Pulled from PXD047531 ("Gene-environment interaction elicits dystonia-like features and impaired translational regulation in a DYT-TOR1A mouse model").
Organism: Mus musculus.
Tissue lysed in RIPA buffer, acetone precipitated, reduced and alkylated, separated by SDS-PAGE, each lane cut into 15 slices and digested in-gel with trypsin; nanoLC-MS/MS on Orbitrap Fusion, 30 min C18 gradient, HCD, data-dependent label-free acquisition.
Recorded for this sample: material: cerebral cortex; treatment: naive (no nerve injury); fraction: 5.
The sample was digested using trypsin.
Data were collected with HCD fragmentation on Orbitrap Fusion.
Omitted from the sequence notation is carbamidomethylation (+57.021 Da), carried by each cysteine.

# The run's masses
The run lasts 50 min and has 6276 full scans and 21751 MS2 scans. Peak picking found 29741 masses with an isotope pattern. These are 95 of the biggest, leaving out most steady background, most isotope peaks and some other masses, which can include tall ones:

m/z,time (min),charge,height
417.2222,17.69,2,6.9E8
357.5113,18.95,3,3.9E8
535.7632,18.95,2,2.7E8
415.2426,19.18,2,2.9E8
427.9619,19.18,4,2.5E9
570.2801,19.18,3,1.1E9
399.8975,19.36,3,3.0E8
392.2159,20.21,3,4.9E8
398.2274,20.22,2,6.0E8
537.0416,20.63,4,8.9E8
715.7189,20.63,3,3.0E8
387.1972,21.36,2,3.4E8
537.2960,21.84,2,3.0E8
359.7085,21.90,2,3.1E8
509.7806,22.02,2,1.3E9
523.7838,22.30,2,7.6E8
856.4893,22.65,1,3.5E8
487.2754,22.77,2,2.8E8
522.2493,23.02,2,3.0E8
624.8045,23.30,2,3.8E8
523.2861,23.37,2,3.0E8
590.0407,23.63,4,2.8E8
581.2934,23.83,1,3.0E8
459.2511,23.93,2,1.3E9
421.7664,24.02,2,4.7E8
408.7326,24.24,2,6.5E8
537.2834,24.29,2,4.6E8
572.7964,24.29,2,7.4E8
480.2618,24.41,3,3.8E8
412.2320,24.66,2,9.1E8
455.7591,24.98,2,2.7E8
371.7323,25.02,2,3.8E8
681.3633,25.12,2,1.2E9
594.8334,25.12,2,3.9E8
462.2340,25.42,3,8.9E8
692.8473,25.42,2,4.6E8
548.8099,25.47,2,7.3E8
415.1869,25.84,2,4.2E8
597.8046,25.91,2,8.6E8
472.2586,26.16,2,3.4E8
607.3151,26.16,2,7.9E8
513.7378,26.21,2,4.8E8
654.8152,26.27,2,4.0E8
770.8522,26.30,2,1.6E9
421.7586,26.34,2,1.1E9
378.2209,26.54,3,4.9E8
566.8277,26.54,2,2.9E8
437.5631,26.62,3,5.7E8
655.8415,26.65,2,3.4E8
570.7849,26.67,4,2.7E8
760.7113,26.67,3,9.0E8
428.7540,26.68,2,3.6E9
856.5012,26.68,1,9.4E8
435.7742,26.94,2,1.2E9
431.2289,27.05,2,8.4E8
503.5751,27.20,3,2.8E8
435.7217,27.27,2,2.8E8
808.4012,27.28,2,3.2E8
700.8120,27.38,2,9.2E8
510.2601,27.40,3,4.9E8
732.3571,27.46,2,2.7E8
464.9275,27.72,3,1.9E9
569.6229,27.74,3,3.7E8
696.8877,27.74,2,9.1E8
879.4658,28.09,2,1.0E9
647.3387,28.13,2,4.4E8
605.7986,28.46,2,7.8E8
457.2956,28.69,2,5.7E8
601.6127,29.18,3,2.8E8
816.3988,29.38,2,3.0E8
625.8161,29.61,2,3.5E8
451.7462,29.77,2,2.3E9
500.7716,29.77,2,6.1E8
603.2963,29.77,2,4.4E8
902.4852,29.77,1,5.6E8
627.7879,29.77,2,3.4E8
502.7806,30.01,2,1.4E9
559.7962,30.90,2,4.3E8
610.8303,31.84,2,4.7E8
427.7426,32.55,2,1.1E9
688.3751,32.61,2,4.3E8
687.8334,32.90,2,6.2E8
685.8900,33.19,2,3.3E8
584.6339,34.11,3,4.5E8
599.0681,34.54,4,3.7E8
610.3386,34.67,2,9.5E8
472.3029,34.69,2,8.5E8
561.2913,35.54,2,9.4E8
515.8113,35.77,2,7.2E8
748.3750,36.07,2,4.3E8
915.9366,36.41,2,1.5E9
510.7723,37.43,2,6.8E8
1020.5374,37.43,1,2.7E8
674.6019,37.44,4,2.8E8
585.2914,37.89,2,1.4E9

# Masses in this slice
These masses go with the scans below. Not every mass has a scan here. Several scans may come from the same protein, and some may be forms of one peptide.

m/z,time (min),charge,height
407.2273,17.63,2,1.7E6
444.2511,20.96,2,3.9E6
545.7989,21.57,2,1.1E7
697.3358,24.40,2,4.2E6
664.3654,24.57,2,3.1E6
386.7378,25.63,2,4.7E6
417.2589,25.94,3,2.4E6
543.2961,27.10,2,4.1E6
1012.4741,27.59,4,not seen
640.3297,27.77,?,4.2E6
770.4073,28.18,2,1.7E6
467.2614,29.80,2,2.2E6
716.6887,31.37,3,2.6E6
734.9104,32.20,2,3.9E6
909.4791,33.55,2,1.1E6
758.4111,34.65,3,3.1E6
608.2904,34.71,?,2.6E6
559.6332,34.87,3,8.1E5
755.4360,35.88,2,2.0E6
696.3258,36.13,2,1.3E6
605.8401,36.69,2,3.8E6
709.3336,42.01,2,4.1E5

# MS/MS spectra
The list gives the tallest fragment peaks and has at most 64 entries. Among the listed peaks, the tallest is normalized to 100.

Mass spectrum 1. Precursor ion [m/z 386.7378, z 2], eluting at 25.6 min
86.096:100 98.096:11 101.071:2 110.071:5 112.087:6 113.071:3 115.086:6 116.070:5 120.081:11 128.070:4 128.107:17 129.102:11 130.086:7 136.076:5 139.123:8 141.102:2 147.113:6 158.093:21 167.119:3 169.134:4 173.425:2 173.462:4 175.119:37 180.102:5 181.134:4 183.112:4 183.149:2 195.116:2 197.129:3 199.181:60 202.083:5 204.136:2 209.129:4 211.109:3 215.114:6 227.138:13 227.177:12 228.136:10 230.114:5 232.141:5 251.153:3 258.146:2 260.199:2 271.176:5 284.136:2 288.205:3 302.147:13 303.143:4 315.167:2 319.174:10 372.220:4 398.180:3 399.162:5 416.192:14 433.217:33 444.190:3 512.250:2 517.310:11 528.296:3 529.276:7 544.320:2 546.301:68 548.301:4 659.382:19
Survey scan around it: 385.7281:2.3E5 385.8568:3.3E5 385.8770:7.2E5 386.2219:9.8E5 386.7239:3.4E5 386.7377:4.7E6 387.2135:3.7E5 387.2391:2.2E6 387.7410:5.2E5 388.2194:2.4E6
Peptide: LLLNSGR
Probability: 99%
Close rivals: nothing close
Source protein: Ankyrin repeat domain 29 (Ankrd29, D3YVV3)
Assigned peaks: 86.096 is Imm-L/I, 546.301 is y_5, 199.181 is a_2, 175.119 is y_1, 433.217 is y_4, 158.093 is y_1-NH3, 659.382 is y_6, 416.192 is y_4-NH3, 302.147 is y_3-NH3, 227.177 is b_2, 319.174 is y_3, 228.136 is int(LN), 529.276 is y_5-NH3, 215.114 is y_2-NH3, 112.087 is Imm-R-NH3, 202.083 is int(NS), 232.141 is y_2, 528.296 is y_5-H2O, 315.167 is int(LNS)

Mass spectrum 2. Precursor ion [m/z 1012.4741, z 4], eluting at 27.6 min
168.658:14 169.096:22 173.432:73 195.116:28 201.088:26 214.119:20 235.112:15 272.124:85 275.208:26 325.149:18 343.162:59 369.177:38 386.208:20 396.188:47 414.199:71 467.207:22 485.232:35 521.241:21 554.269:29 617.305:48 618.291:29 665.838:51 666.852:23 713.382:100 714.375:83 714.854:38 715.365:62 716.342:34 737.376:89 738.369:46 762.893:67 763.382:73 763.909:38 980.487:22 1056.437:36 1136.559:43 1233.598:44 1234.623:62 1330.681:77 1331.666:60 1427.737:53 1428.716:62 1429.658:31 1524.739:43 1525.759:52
Peptide: AAEAAASAYYNPGNPHNVYM[+15.9949]PTSQPPPPPYYPPEDKK with an M+1 precursor
Probability: 50%
Close rivals: AAEAAASAYYNP[+15.9949]GNPHNVYMPTSQPPPPPYYPPEDKK with an M+1 precursor (prob. 30%)
Too few site-determining ions to place the modification firmly.
Source protein: WW domain-binding protein 2 (Wbp2, P97765), if the peptide is right
Assigned peaks, taking the likeliest candidate: 713.382 is y_6, 272.124 is b_3, 714.375 is y_12++, 1330.681 is y_11, 414.199 is b_5, 762.893 is y_13++, 343.162 is b_4, 1427.737 is y_12, 665.838 is y_11++, 617.305 is y_10++, 396.188 is b_5-H2O, 1233.598 is y_10, 1136.559 is y_9, 485.232 is b_6, 618.291 is int(PPPYY), 275.208 is y_2, 201.088 is int(AE), 521.241 is int(PPYY), 214.119 is int(NV), 325.149 is b_4-H2O

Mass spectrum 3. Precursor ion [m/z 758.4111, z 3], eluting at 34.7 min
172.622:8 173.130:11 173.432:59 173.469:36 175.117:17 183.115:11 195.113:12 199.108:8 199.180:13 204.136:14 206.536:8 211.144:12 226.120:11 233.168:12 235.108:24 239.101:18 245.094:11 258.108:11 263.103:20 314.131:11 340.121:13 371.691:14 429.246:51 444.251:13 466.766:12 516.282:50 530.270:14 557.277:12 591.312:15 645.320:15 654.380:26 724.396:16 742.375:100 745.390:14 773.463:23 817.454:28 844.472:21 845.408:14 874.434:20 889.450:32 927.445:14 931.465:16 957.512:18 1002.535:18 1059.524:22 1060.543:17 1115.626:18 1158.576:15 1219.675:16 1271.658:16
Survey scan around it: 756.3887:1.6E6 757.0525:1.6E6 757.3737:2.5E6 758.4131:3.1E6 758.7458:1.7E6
Peptide: KSLDPLYNQVLLFPESPQGK
Probability: 99%
Close rivals: nothing close
Source protein: Regulating synaptic membrane exocytosis protein 4 (Rims4, P60191)
Assigned peaks: 742.375 is y_7, 429.246 is y_4, 516.282 is y_5, 889.450 is y_8, 817.454 is b_7, 654.380 is b_6, 1002.535 is y_9, 1115.626 is y_10, 645.320 is y_6, 371.691 is y_7++, 204.136 is y_2, 530.270 is b_9++, 444.251 is b_4, 211.144 is int(PL), 226.120 is int(PQ), 199.108 is b_2-NH3

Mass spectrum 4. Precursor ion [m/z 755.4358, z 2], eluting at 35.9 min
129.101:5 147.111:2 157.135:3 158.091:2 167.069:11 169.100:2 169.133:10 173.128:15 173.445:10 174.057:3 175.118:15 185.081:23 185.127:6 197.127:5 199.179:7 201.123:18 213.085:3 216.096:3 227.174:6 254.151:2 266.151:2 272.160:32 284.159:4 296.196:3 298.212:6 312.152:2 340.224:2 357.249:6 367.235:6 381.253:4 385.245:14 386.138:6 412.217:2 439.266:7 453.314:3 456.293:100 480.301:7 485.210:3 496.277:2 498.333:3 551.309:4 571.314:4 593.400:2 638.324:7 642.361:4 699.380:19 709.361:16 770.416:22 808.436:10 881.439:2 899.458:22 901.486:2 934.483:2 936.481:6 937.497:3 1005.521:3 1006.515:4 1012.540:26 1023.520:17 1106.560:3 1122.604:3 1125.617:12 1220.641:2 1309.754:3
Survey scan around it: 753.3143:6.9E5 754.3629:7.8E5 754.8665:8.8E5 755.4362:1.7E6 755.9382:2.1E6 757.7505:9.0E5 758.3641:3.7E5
Peptide: TVALLLEAGADPALR
Probability: 99%
Close rivals: nothing close
Source protein: Ankyrin repeat domain 29 (Ankrd29, D3YVV3)
Assigned peaks: 456.293 is y_4, 272.160 is b_3, 1012.540 is y_10, 899.458 is y_9, 770.416 is y_8, 699.380 is y_7, 201.123 is b_2, 175.118 is y_1, 173.128 is a_2, 385.245 is b_4, 1125.617 is y_11, 439.266 is y_4-NH3, 199.179 is int(LL-CO), 298.212 is int(ALL), 185.127 is int(AL), 357.249 is a_4, 227.174 is int(LL), 367.235 is b_4-H2O, 642.361 is y_6, 571.314 is y_5, 1309.754 is y_13, 213.085 is int(DP), 498.333 is b_5, 157.135 is int(AL-CO), 158.091 is y_1-NH3, 254.151 is b_3-H2O, 593.400 is b_6-H2O, 881.439 is y_9-H2O

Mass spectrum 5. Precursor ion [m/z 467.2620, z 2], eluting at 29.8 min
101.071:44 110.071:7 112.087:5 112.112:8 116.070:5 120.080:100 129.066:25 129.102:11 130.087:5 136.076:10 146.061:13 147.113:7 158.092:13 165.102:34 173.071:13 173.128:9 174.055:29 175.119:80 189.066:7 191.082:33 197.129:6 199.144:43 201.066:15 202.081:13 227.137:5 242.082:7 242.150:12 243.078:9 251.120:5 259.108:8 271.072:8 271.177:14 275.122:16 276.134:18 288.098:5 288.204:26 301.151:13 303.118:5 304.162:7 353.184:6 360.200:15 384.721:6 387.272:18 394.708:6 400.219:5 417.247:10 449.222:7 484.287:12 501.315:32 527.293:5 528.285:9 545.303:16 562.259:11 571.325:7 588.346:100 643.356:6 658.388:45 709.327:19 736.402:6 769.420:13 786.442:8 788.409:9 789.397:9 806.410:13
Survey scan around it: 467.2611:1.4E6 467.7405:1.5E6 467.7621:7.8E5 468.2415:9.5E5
Peptide: FQLQIER
Probability: 99%
Close rivals: nothing close
Source protein: Mitochondrial thiamine pyrophosphate carrier (Slc25a19, Q9DAM5)
Assigned peaks: 120.080 is Imm-F, 175.119 is y_1, 658.388 is y_5, 101.071 is Imm-Q, 276.134 is b_2, 545.303 is y_4, 769.420 is y_6-NH3, 158.092 is y_1-NH3, 417.247 is y_3, 259.108 is b_2-NH3, 786.442 is y_6, 304.162 is y_2, 384.721 is y_6-H2O++, 400.219 is y_3-NH3, 527.293 is y_4-H2O, 112.087 is Imm-R-NH3

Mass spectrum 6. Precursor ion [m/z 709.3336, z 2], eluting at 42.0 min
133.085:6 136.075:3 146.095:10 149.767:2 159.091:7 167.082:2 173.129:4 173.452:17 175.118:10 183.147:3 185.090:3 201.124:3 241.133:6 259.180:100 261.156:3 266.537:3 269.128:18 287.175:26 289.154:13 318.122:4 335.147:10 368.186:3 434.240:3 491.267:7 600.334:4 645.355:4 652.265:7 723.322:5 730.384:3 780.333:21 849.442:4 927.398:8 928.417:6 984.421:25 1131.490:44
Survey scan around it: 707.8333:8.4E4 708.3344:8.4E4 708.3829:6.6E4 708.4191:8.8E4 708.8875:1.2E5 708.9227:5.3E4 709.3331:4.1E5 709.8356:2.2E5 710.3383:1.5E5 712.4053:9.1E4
Peptide: [+26.0157]-FLFGFGASTECR
Probability: 80%
Close rivals: nothing close
Source protein: Ankyrin repeat domain 29 (Ankrd29, D3YVV3), if the peptide is right
Assigned peaks: 259.180 is a_2, 1131.490 is y_10, 287.175 is b_2, 984.421 is y_9, 780.333 is y_7, 146.095 is a_1, 335.147 is y_2, 175.118 is y_1, 927.398 is y_8, 491.267 is b_4, 652.265 is y_5, 723.322 is y_6, 318.122 is y_2-NH3, 434.240 is b_3

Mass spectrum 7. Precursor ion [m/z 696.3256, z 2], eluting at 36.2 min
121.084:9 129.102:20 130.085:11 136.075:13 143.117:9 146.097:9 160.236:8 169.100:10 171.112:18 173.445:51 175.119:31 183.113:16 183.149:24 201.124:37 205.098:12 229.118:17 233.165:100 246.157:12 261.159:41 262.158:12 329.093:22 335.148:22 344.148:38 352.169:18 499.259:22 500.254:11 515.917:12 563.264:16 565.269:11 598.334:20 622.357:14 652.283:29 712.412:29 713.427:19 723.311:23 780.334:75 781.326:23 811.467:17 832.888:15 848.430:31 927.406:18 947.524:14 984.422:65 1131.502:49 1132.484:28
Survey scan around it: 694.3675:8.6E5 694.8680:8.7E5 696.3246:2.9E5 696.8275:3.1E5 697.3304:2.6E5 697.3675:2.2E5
Peptide: FLFGFGASTECR
Probability: 99%
Close rivals: nothing close
Source protein: Ankyrin repeat domain 29 (Ankrd29, D3YVV3)
Assigned peaks: 233.165 is a_2, 780.334 is y_7, 984.422 is y_9, 1131.502 is y_10, 261.159 is b_2, 175.119 is y_1, 652.283 is y_5, 723.311 is y_6, 335.148 is y_2, 352.169 is int(FGF), 927.406 is y_8, 205.098 is int(FG)

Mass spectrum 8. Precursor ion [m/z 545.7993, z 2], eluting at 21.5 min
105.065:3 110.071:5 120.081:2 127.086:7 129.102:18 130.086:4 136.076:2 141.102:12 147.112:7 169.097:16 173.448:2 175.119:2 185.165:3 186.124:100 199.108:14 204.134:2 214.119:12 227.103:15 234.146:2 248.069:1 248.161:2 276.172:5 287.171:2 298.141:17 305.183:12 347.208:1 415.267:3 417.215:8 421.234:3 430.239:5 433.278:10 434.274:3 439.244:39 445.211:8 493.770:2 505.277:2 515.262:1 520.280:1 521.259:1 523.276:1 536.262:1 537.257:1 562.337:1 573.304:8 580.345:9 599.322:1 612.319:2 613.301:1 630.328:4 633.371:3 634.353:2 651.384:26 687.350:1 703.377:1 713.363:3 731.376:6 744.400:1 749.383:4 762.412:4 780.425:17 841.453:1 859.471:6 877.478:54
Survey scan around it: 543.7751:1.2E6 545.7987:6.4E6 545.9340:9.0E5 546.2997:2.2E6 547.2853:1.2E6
Peptide: NVPEAFKGTK
Probability: 99%
Close rivals: nothing close
Source protein: WW domain-binding protein 2 (Wbp2, P97765)
Assigned peaks: 186.124 is a_2, 877.478 is y_8, 439.244 is y_8++, 651.384 is y_6, 129.102 is y_1-H2O, 780.425 is y_7, 298.141 is int(PEA), 227.103 is int(PE), 199.108 is int(PE-CO), 214.119 is b_2, 305.183 is y_3, 433.278 is y_4, 580.345 is y_5, 445.211 is int(PEAF), 573.304 is int(PEAFK), 147.112 is y_1, 859.471 is y_8-H2O, 430.239 is y_8-H2O++, 276.172 is int(FK), 630.328 is int(PEAFKG), 762.412 is y_7-H2O, 130.086 is y_1-NH3, 633.371 is y_6-H2O, 415.267 is y_4-H2O, 634.353 is y_6-NH3, 287.171 is y_3-H2O, 120.081 is Imm-F, 248.161 is y_2, 347.208 is int(AFK), 562.337 is y_5-H2O

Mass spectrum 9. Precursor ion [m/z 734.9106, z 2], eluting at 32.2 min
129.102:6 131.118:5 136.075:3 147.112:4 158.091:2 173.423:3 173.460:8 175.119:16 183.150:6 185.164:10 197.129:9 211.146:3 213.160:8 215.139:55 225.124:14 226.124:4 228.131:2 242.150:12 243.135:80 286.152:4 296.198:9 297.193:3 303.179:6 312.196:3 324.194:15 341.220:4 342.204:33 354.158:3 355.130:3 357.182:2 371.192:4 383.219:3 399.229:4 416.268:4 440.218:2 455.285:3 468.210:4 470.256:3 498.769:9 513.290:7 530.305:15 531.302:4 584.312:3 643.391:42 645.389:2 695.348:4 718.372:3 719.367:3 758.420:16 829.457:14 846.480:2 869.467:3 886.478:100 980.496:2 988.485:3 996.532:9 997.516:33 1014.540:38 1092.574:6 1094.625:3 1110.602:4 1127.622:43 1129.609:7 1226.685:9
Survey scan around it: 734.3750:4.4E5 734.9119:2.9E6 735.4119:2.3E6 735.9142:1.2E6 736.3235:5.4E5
Peptide: ELVLQGADINLQR
Probability: 99%
Close rivals: nothing close
Source protein: Ankyrin repeat domain 29 (Ankrd29, D3YVV3)
Assigned peaks: 886.478 is y_8, 243.135 is b_2, 215.139 is a_2, 1127.622 is y_10, 643.391 is y_5, 1014.540 is y_9, 997.516 is y_9-NH3, 342.204 is b_3, 175.119 is y_1, 758.420 is y_6, 324.194 is b_3-H2O, 530.305 is y_4, 829.457 is y_7, 225.124 is b_2-H2O, 242.150 is int(LQ), 185.164 is int(LV-CO), 498.769 is y_9-H2O++, 996.532 is y_9-H2O, 1226.685 is y_11, 213.160 is int(LV), 303.179 is y_2, 286.152 is y_2-NH3, 341.220 is int(VLQ), 1110.602 is y_10-NH3, 455.285 is b_4, 158.091 is y_1-NH3

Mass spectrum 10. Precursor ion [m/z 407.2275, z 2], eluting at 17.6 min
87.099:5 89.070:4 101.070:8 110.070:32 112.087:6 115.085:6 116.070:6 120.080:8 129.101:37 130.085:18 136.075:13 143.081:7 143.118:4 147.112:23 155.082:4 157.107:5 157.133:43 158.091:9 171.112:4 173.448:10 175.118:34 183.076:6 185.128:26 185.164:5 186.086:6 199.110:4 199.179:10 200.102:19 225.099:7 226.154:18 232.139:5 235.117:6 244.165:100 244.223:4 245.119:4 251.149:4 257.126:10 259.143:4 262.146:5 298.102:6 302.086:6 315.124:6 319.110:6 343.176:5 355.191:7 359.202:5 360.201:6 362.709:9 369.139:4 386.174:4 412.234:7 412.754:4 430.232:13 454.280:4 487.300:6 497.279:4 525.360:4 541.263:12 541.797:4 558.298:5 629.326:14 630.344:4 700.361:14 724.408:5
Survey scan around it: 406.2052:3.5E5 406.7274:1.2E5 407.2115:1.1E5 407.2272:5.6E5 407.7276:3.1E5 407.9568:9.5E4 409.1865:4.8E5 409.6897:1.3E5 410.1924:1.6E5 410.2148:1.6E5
Peptide: LAAQGEPK
Probability: 99%
Close rivals: nothing close
Source protein: Mitochondrial thiamine pyrophosphate carrier (Slc25a19, Q9DAM5)
Assigned peaks: 244.165 is y_2, 157.133 is a_2, 129.101 is y_1-H2O, 185.128 is b_2, 147.112 is y_1, 130.085 is y_1-NH3, 226.154 is y_2-H2O, 629.326 is y_6, 700.361 is y_7, 430.232 is y_4, 541.263 is y_5-NH3, 257.126 is int(AQG), 101.070 is Imm-Q, 355.191 is y_3-H2O

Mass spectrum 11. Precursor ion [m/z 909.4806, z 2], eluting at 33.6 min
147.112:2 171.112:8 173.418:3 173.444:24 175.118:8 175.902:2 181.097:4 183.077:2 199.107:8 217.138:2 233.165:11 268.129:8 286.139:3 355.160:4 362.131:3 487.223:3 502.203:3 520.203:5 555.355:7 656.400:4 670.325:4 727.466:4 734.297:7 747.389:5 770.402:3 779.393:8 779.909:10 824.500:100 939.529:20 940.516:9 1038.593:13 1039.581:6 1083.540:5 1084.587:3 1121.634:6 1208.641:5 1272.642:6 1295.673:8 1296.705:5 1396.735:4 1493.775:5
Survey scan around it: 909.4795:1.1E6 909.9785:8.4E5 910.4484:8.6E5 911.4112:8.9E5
Peptide: LFPTSSM[+15.9949]VDPATGPLLR
Probability: 99%
Close rivals: nothing close
Source protein: Regulating synaptic membrane exocytosis protein 4 (Rims4, P60191)
Assigned peaks: 824.500 is y_8, 939.529 is y_9, 1038.593 is y_10, 233.165 is a_2, 171.112 is int(PT-CO), 268.129 is int(PTS-H2O), 779.393 is y_15++, 175.118 is y_1, 199.107 is int(PT), 555.355 is y_5, 1272.642 is y_12, 520.203 is int(PTSSM[+15.9949]), 656.400 is y_6, 181.097 is int(PT-H2O), 1396.735 is y_14-CH4SO, 770.402 is y_15-H2O++, 286.139 is int(PTS)

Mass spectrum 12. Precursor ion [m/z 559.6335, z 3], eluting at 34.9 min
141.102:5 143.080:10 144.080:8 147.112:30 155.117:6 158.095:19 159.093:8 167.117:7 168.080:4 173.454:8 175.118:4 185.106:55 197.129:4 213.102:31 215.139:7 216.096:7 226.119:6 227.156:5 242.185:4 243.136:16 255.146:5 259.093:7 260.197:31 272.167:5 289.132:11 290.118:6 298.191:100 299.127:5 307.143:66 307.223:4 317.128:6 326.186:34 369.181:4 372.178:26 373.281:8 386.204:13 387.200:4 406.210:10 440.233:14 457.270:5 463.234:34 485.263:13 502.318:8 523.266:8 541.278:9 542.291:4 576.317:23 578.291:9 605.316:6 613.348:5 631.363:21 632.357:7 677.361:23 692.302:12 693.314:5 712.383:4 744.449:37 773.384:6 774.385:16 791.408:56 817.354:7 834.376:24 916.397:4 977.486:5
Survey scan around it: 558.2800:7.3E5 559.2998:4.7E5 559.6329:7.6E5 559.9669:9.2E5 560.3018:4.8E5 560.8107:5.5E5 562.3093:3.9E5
Peptide: AANKGYNDVIEELLK
Probability: 99%
Close rivals: nothing close
Source protein: Ankyrin repeat domain 29 (Ankrd29, D3YVV3)
Assigned peaks: 744.449 is y_6, 260.197 is y_2, 147.112 is y_1, 834.376 is b_8, 631.363 is y_5, 143.080 is b_2, 502.318 is y_4, 373.281 is y_3, 817.354 is b_8-NH3, 605.316 is b_6, 613.348 is y_5-H2O, 242.185 is y_2-H2O

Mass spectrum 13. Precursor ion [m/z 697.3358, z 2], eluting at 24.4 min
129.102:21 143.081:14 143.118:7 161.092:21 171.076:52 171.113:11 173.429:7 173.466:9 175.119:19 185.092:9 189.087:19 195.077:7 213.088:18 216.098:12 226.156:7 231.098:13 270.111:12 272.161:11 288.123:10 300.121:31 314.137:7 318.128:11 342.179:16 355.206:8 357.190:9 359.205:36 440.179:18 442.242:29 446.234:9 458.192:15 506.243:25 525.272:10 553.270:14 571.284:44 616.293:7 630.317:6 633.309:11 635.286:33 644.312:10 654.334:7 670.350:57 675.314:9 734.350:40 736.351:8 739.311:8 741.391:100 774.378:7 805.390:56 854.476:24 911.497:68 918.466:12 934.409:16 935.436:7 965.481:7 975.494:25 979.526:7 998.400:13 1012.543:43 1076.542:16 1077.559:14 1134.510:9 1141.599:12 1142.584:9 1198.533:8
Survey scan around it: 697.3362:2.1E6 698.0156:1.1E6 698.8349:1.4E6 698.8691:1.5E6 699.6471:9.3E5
Peptide: STETGLAVEM[+15.9949]PSR
Probability: 99%
Close rivals: nothing close
Source protein: Regulating synaptic membrane exocytosis protein 4 (Rims4, P60191)
Assigned peaks: 741.391 is b_8-H2O, 911.497 is y_9-CH4SO, 670.350 is y_6-CH4SO, 805.390 is y_7, 171.076 is b_2-H2O, 571.284 is y_5-CH4SO, 1012.543 is y_10-CH4SO, 734.350 is y_6, 359.205 is y_3, 635.286 is y_5, 300.121 is b_3-H2O, 442.242 is y_4-CH4SO, 975.494 is y_9, 506.243 is y_4, 854.476 is y_8-CH4SO, 161.092 is a_2, 189.087 is b_2, 175.119 is y_1, 213.088 is int(TE-H2O), 1076.542 is y_10, 342.179 is y_3-NH3, 458.192 is b_5-H2O, 231.098 is int(TE), 918.466 is y_8, 318.128 is b_3, 171.113 is int(GL), 272.161 is int(TGL), 185.092 is int(PS), 143.118 is int(GL-CO)

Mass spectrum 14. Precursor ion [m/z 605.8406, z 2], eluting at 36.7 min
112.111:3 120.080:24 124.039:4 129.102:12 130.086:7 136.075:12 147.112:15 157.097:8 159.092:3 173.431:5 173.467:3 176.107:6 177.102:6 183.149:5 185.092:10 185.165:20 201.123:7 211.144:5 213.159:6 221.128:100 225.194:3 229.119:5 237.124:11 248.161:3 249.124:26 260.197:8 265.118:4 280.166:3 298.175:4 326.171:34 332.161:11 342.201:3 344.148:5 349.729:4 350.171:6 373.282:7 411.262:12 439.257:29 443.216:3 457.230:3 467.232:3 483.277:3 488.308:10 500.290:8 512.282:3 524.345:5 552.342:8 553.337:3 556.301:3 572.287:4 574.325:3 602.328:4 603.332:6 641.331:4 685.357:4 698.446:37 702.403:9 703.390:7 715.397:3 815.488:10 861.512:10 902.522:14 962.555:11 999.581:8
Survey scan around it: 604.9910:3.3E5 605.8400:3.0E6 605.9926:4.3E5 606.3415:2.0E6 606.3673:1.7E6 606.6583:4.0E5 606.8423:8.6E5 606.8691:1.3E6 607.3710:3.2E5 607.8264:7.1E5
Peptide: TFTYPLDLIK
Probability: 99%
Close rivals: nothing close
Source protein: Mitochondrial thiamine pyrophosphate carrier (Slc25a19, Q9DAM5)
Assigned peaks: 221.128 is a_2, 698.446 is y_6, 326.171 is int(PLD), 439.257 is int(PLDL), 249.124 is b_2, 120.080 is Imm-F, 147.112 is y_1, 136.075 is Imm-Y, 129.102 is y_1-H2O, 332.161 is b_3-H2O, 962.555 is y_8, 237.124 is int(TY-CO), 861.512 is y_7, 488.308 is y_4, 260.197 is y_2, 552.342 is int(PLDLI), 373.282 is y_3, 201.123 is int(LD-CO), 130.086 is y_1-NH3, 350.171 is b_3, 211.144 is int(PL), 229.119 is int(LD), 183.149 is int(PL-CO), 349.729 is y_6++, 265.118 is int(TY), 342.201 is int(LDL)

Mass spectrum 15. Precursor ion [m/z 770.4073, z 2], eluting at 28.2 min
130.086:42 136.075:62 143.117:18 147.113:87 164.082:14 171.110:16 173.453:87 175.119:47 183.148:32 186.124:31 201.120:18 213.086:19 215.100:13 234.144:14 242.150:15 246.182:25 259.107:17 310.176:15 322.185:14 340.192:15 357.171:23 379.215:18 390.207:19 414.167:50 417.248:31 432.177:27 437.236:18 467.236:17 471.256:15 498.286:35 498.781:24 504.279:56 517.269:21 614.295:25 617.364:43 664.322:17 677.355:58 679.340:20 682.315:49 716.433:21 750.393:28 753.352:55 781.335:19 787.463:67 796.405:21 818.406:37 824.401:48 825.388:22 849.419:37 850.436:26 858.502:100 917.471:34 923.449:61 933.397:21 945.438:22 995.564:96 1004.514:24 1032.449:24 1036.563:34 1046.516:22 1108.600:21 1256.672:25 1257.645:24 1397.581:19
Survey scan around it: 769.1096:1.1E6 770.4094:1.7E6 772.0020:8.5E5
Peptide: N[+0.9840]GTSALHAAVLSGNVK
Probability: 98%
Close rivals: nothing close
Source protein: Ankyrin repeat domain 29 (Ankrd29, D3YVV3)
Assigned peaks: 858.502 is y_9, 995.564 is y_10, 147.113 is y_1, 787.463 is y_8, 923.449 is b_10, 504.279 is y_5, 753.352 is b_8, 414.167 is b_5-H2O, 682.315 is b_7, 824.401 is b_9, 617.364 is y_6, 130.086 is y_1-NH3, 498.286 is y_10++, 1036.563 is b_11, 417.248 is y_4, 432.177 is b_5, 246.182 is y_2, 716.433 is y_7, 259.107 is int(SGN), 242.150 is int(AAV)

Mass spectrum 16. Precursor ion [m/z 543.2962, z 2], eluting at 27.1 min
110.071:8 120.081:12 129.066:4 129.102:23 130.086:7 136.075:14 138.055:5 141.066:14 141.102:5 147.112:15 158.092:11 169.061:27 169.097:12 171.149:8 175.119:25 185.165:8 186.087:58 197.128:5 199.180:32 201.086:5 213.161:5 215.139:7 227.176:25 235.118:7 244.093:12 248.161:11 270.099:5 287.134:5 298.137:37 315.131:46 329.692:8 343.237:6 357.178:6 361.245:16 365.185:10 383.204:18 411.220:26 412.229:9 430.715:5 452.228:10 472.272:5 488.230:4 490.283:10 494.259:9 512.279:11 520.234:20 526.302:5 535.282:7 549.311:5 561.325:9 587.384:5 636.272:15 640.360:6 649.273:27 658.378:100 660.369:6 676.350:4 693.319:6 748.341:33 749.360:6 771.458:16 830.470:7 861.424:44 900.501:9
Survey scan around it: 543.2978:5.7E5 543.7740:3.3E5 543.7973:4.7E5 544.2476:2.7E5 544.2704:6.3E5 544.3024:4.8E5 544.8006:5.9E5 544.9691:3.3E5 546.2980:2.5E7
Peptide: ANELPAELTK
Probability: 99%
Close rivals: nothing close
Source protein: Ankyrin repeat domain 29 (Ankrd29, D3YVV3)
Assigned peaks: 658.378 is y_6, 186.087 is b_2, 315.131 is b_3, 298.137 is int(PAE), 169.061 is b_2-NH3, 129.102 is y_1-H2O, 361.245 is y_3, 771.458 is y_7, 147.112 is y_1, 248.161 is y_2, 158.092 is a_2, 490.283 is y_4, 561.325 is y_5, 900.501 is y_8, 329.692 is y_6++, 130.086 is y_1-NH3, 343.237 is y_3-H2O, 640.360 is y_6-H2O, 357.178 is int(NEL), 472.272 is y_4-H2O, 287.134 is a_3

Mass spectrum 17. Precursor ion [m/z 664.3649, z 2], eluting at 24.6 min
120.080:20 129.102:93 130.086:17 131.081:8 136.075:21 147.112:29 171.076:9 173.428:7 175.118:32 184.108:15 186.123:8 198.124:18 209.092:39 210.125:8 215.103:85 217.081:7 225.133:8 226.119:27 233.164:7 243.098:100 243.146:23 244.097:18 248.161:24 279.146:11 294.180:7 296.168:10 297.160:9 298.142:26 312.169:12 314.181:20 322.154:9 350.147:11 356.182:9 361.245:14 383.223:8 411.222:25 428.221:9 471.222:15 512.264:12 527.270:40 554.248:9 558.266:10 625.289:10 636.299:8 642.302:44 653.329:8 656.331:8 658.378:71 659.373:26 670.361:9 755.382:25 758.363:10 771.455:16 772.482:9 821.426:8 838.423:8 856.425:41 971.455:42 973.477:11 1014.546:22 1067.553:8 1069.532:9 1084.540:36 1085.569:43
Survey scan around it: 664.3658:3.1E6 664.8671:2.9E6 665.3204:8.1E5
Relative to scan 16, this peptide measures about 242.14 Da heavier. The peaks in common include scan 16's y_1, y_2, y_3, y_6 and y_7. Shifted by that mass: that scan's b_2 to 428.221 (b_4 here).
Peptide: NKANELPAELTK
Probability: 99%
Close rivals: nothing close
Source protein: Ankyrin repeat domain 29 (Ankrd29, D3YVV3)
Assigned peaks: 129.102 is y_1-H2O, 658.378 is y_6, 1085.569 is y_10, 147.112 is y_1, 226.119 is b_2-NH3, 298.142 is int(PAE), 411.222 is int(ELPA), 248.161 is y_2, 243.146 is b_2, 1014.546 is y_9, 314.181 is b_3, 130.086 is y_1-NH3, 771.455 is y_7, 361.245 is y_3, 296.168 is b_3-H2O, 670.361 is b_6, 428.221 is b_4, 297.160 is b_3-NH3, 1067.553 is y_10-H2O, 653.329 is b_6-NH3, 821.426 is b_8-NH3, 225.133 is b_2-H2O

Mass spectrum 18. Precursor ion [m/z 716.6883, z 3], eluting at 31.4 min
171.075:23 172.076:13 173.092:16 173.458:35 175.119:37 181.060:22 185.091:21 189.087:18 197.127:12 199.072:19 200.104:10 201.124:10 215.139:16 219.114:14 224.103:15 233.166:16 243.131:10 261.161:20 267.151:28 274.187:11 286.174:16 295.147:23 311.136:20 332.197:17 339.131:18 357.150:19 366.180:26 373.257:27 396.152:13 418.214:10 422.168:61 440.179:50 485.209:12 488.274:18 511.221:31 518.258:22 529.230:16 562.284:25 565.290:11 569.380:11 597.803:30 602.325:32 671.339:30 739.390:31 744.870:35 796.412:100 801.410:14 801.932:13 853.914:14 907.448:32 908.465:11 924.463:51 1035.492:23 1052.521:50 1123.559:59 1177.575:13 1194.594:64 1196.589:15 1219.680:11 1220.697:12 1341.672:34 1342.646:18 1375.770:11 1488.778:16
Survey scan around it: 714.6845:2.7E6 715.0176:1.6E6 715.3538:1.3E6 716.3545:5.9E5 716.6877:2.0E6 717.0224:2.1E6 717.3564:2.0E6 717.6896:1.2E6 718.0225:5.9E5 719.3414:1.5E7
Peptide: ESGTTALFFAAQQGHNDVVR
Probability: 99%
Close rivals: nothing close
Source protein: Ankyrin repeat domain 29 (Ankrd29, D3YVV3)
Assigned peaks: 796.412 is y_7, 1194.594 is y_11, 1123.559 is y_10, 924.463 is y_8, 1052.521 is y_9, 175.119 is y_1, 744.870 is y_13++, 1341.672 is y_12, 907.448 is y_8-NH3, 602.325 is y_5, 739.390 is y_6, 597.803 is y_11++, 671.339 is y_12++, 373.257 is y_3, 366.180 is int(FFA), 562.284 is y_10++, 1035.492 is y_9-NH3, 518.258 is y_9-NH3++, 261.161 is int(LF), 199.072 is b_2-H2O, 189.087 is a_2, 332.197 is int(ALF), 173.092 is int(TA), 286.174 is int(TAL), 233.166 is int(LF-CO), 529.230 is b_6-H2O, 801.410 is y_14++, 219.114 is int(FA), 1177.575 is y_11-NH3, 274.187 is y_2, 200.104 is int(AQ)

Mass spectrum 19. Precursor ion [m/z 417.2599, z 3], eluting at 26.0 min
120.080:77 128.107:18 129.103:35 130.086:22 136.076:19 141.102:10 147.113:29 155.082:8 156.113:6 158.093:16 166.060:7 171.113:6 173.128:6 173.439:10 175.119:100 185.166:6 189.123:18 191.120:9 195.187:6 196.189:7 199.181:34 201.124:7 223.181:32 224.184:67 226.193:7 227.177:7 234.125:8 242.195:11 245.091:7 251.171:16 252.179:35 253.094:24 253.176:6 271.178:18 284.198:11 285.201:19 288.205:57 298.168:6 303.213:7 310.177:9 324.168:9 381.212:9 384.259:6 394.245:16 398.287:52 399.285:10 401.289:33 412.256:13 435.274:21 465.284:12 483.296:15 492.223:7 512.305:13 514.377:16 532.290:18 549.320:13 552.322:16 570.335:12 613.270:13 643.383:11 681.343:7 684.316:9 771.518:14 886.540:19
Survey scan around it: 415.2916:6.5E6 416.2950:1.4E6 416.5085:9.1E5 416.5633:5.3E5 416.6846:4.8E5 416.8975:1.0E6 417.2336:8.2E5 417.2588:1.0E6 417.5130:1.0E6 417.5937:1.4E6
Peptide: LLHDKELLLR
Probability: 99%
Close rivals: nothing close
Source protein: NAD-dependent protein deacetylase sirtuin-3 (Sirt3, Q8R104)
Assigned peaks: 175.119 is y_1, 288.205 is y_2, 199.181 is a_2, 401.289 is y_3, 886.540 is y_7, 271.178 is y_2-NH3, 514.377 is y_4, 158.093 is y_1-NH3, 771.518 is y_6, 512.305 is y_8++, 227.177 is b_2, 384.259 is y_3-NH3

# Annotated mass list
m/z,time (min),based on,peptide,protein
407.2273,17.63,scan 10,LAAQGEPK,Slc25a19
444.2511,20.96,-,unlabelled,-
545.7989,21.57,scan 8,NVPEAFKGTK,Wbp2
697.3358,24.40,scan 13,STETGLAVEM[+15.9949]PSR,Rims4
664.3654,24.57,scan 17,NKANELPAELTK,Ankrd29
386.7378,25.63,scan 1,LLLNSGR,Ankrd29
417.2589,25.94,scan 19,LLHDKELLLR,Sirt3
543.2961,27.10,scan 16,ANELPAELTK,Ankrd29
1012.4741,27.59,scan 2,AAEAAASAYYNPGNPHNVYM[+15.9949]PTSQPPPPPYYPPEDKK with an M+1 precursor (uncertain),"Wbp2, if the peptide is right"
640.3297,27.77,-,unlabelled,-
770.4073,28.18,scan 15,N[+0.9840]GTSALHAAVLSGNVK,Ankrd29
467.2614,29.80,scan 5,FQLQIER,Slc25a19
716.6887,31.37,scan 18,ESGTTALFFAAQQGHNDVVR,Ankrd29
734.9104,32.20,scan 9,ELVLQGADINLQR,Ankrd29
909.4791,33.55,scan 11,LFPTSSM[+15.9949]VDPATGPLLR,Rims4
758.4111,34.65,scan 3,KSLDPLYNQVLLFPESPQGK,Rims4
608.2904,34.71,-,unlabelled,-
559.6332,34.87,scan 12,AANKGYNDVIEELLK,Ankrd29
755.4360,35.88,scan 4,TVALLLEAGADPALR,Ankrd29
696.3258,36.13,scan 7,FLFGFGASTECR,Ankrd29
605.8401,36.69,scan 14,TFTYPLDLIK,Slc25a19
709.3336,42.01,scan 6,[+26.0157]-FLFGFGASTECR (uncertain),"Ankrd29, if the peptide is right"

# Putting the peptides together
- Scans 1, 4, 7, 9, 12, 15, 16, 17 and 18: 9 peptides of Ankyrin repeat domain 29 (Ankrd29, D3YVV3). These scans cover residues 30-36, 64-108, 218-232 and 242-284 of its 309 residues. Scan 6 may belong here too.
- Scans 3, 11 and 13: 3 peptides of Regulating synaptic membrane exocytosis protein 4 (Rims4, P60191). These scans cover residues 45-57, 175-194 and 235-251 of its 269 residues.
- Scans 5, 10 and 14: 3 peptides of Mitochondrial thiamine pyrophosphate carrier (Slc25a19, Q9DAM5). These scans cover residues 43-49, 146-153 and 232-241 of its 318 residues.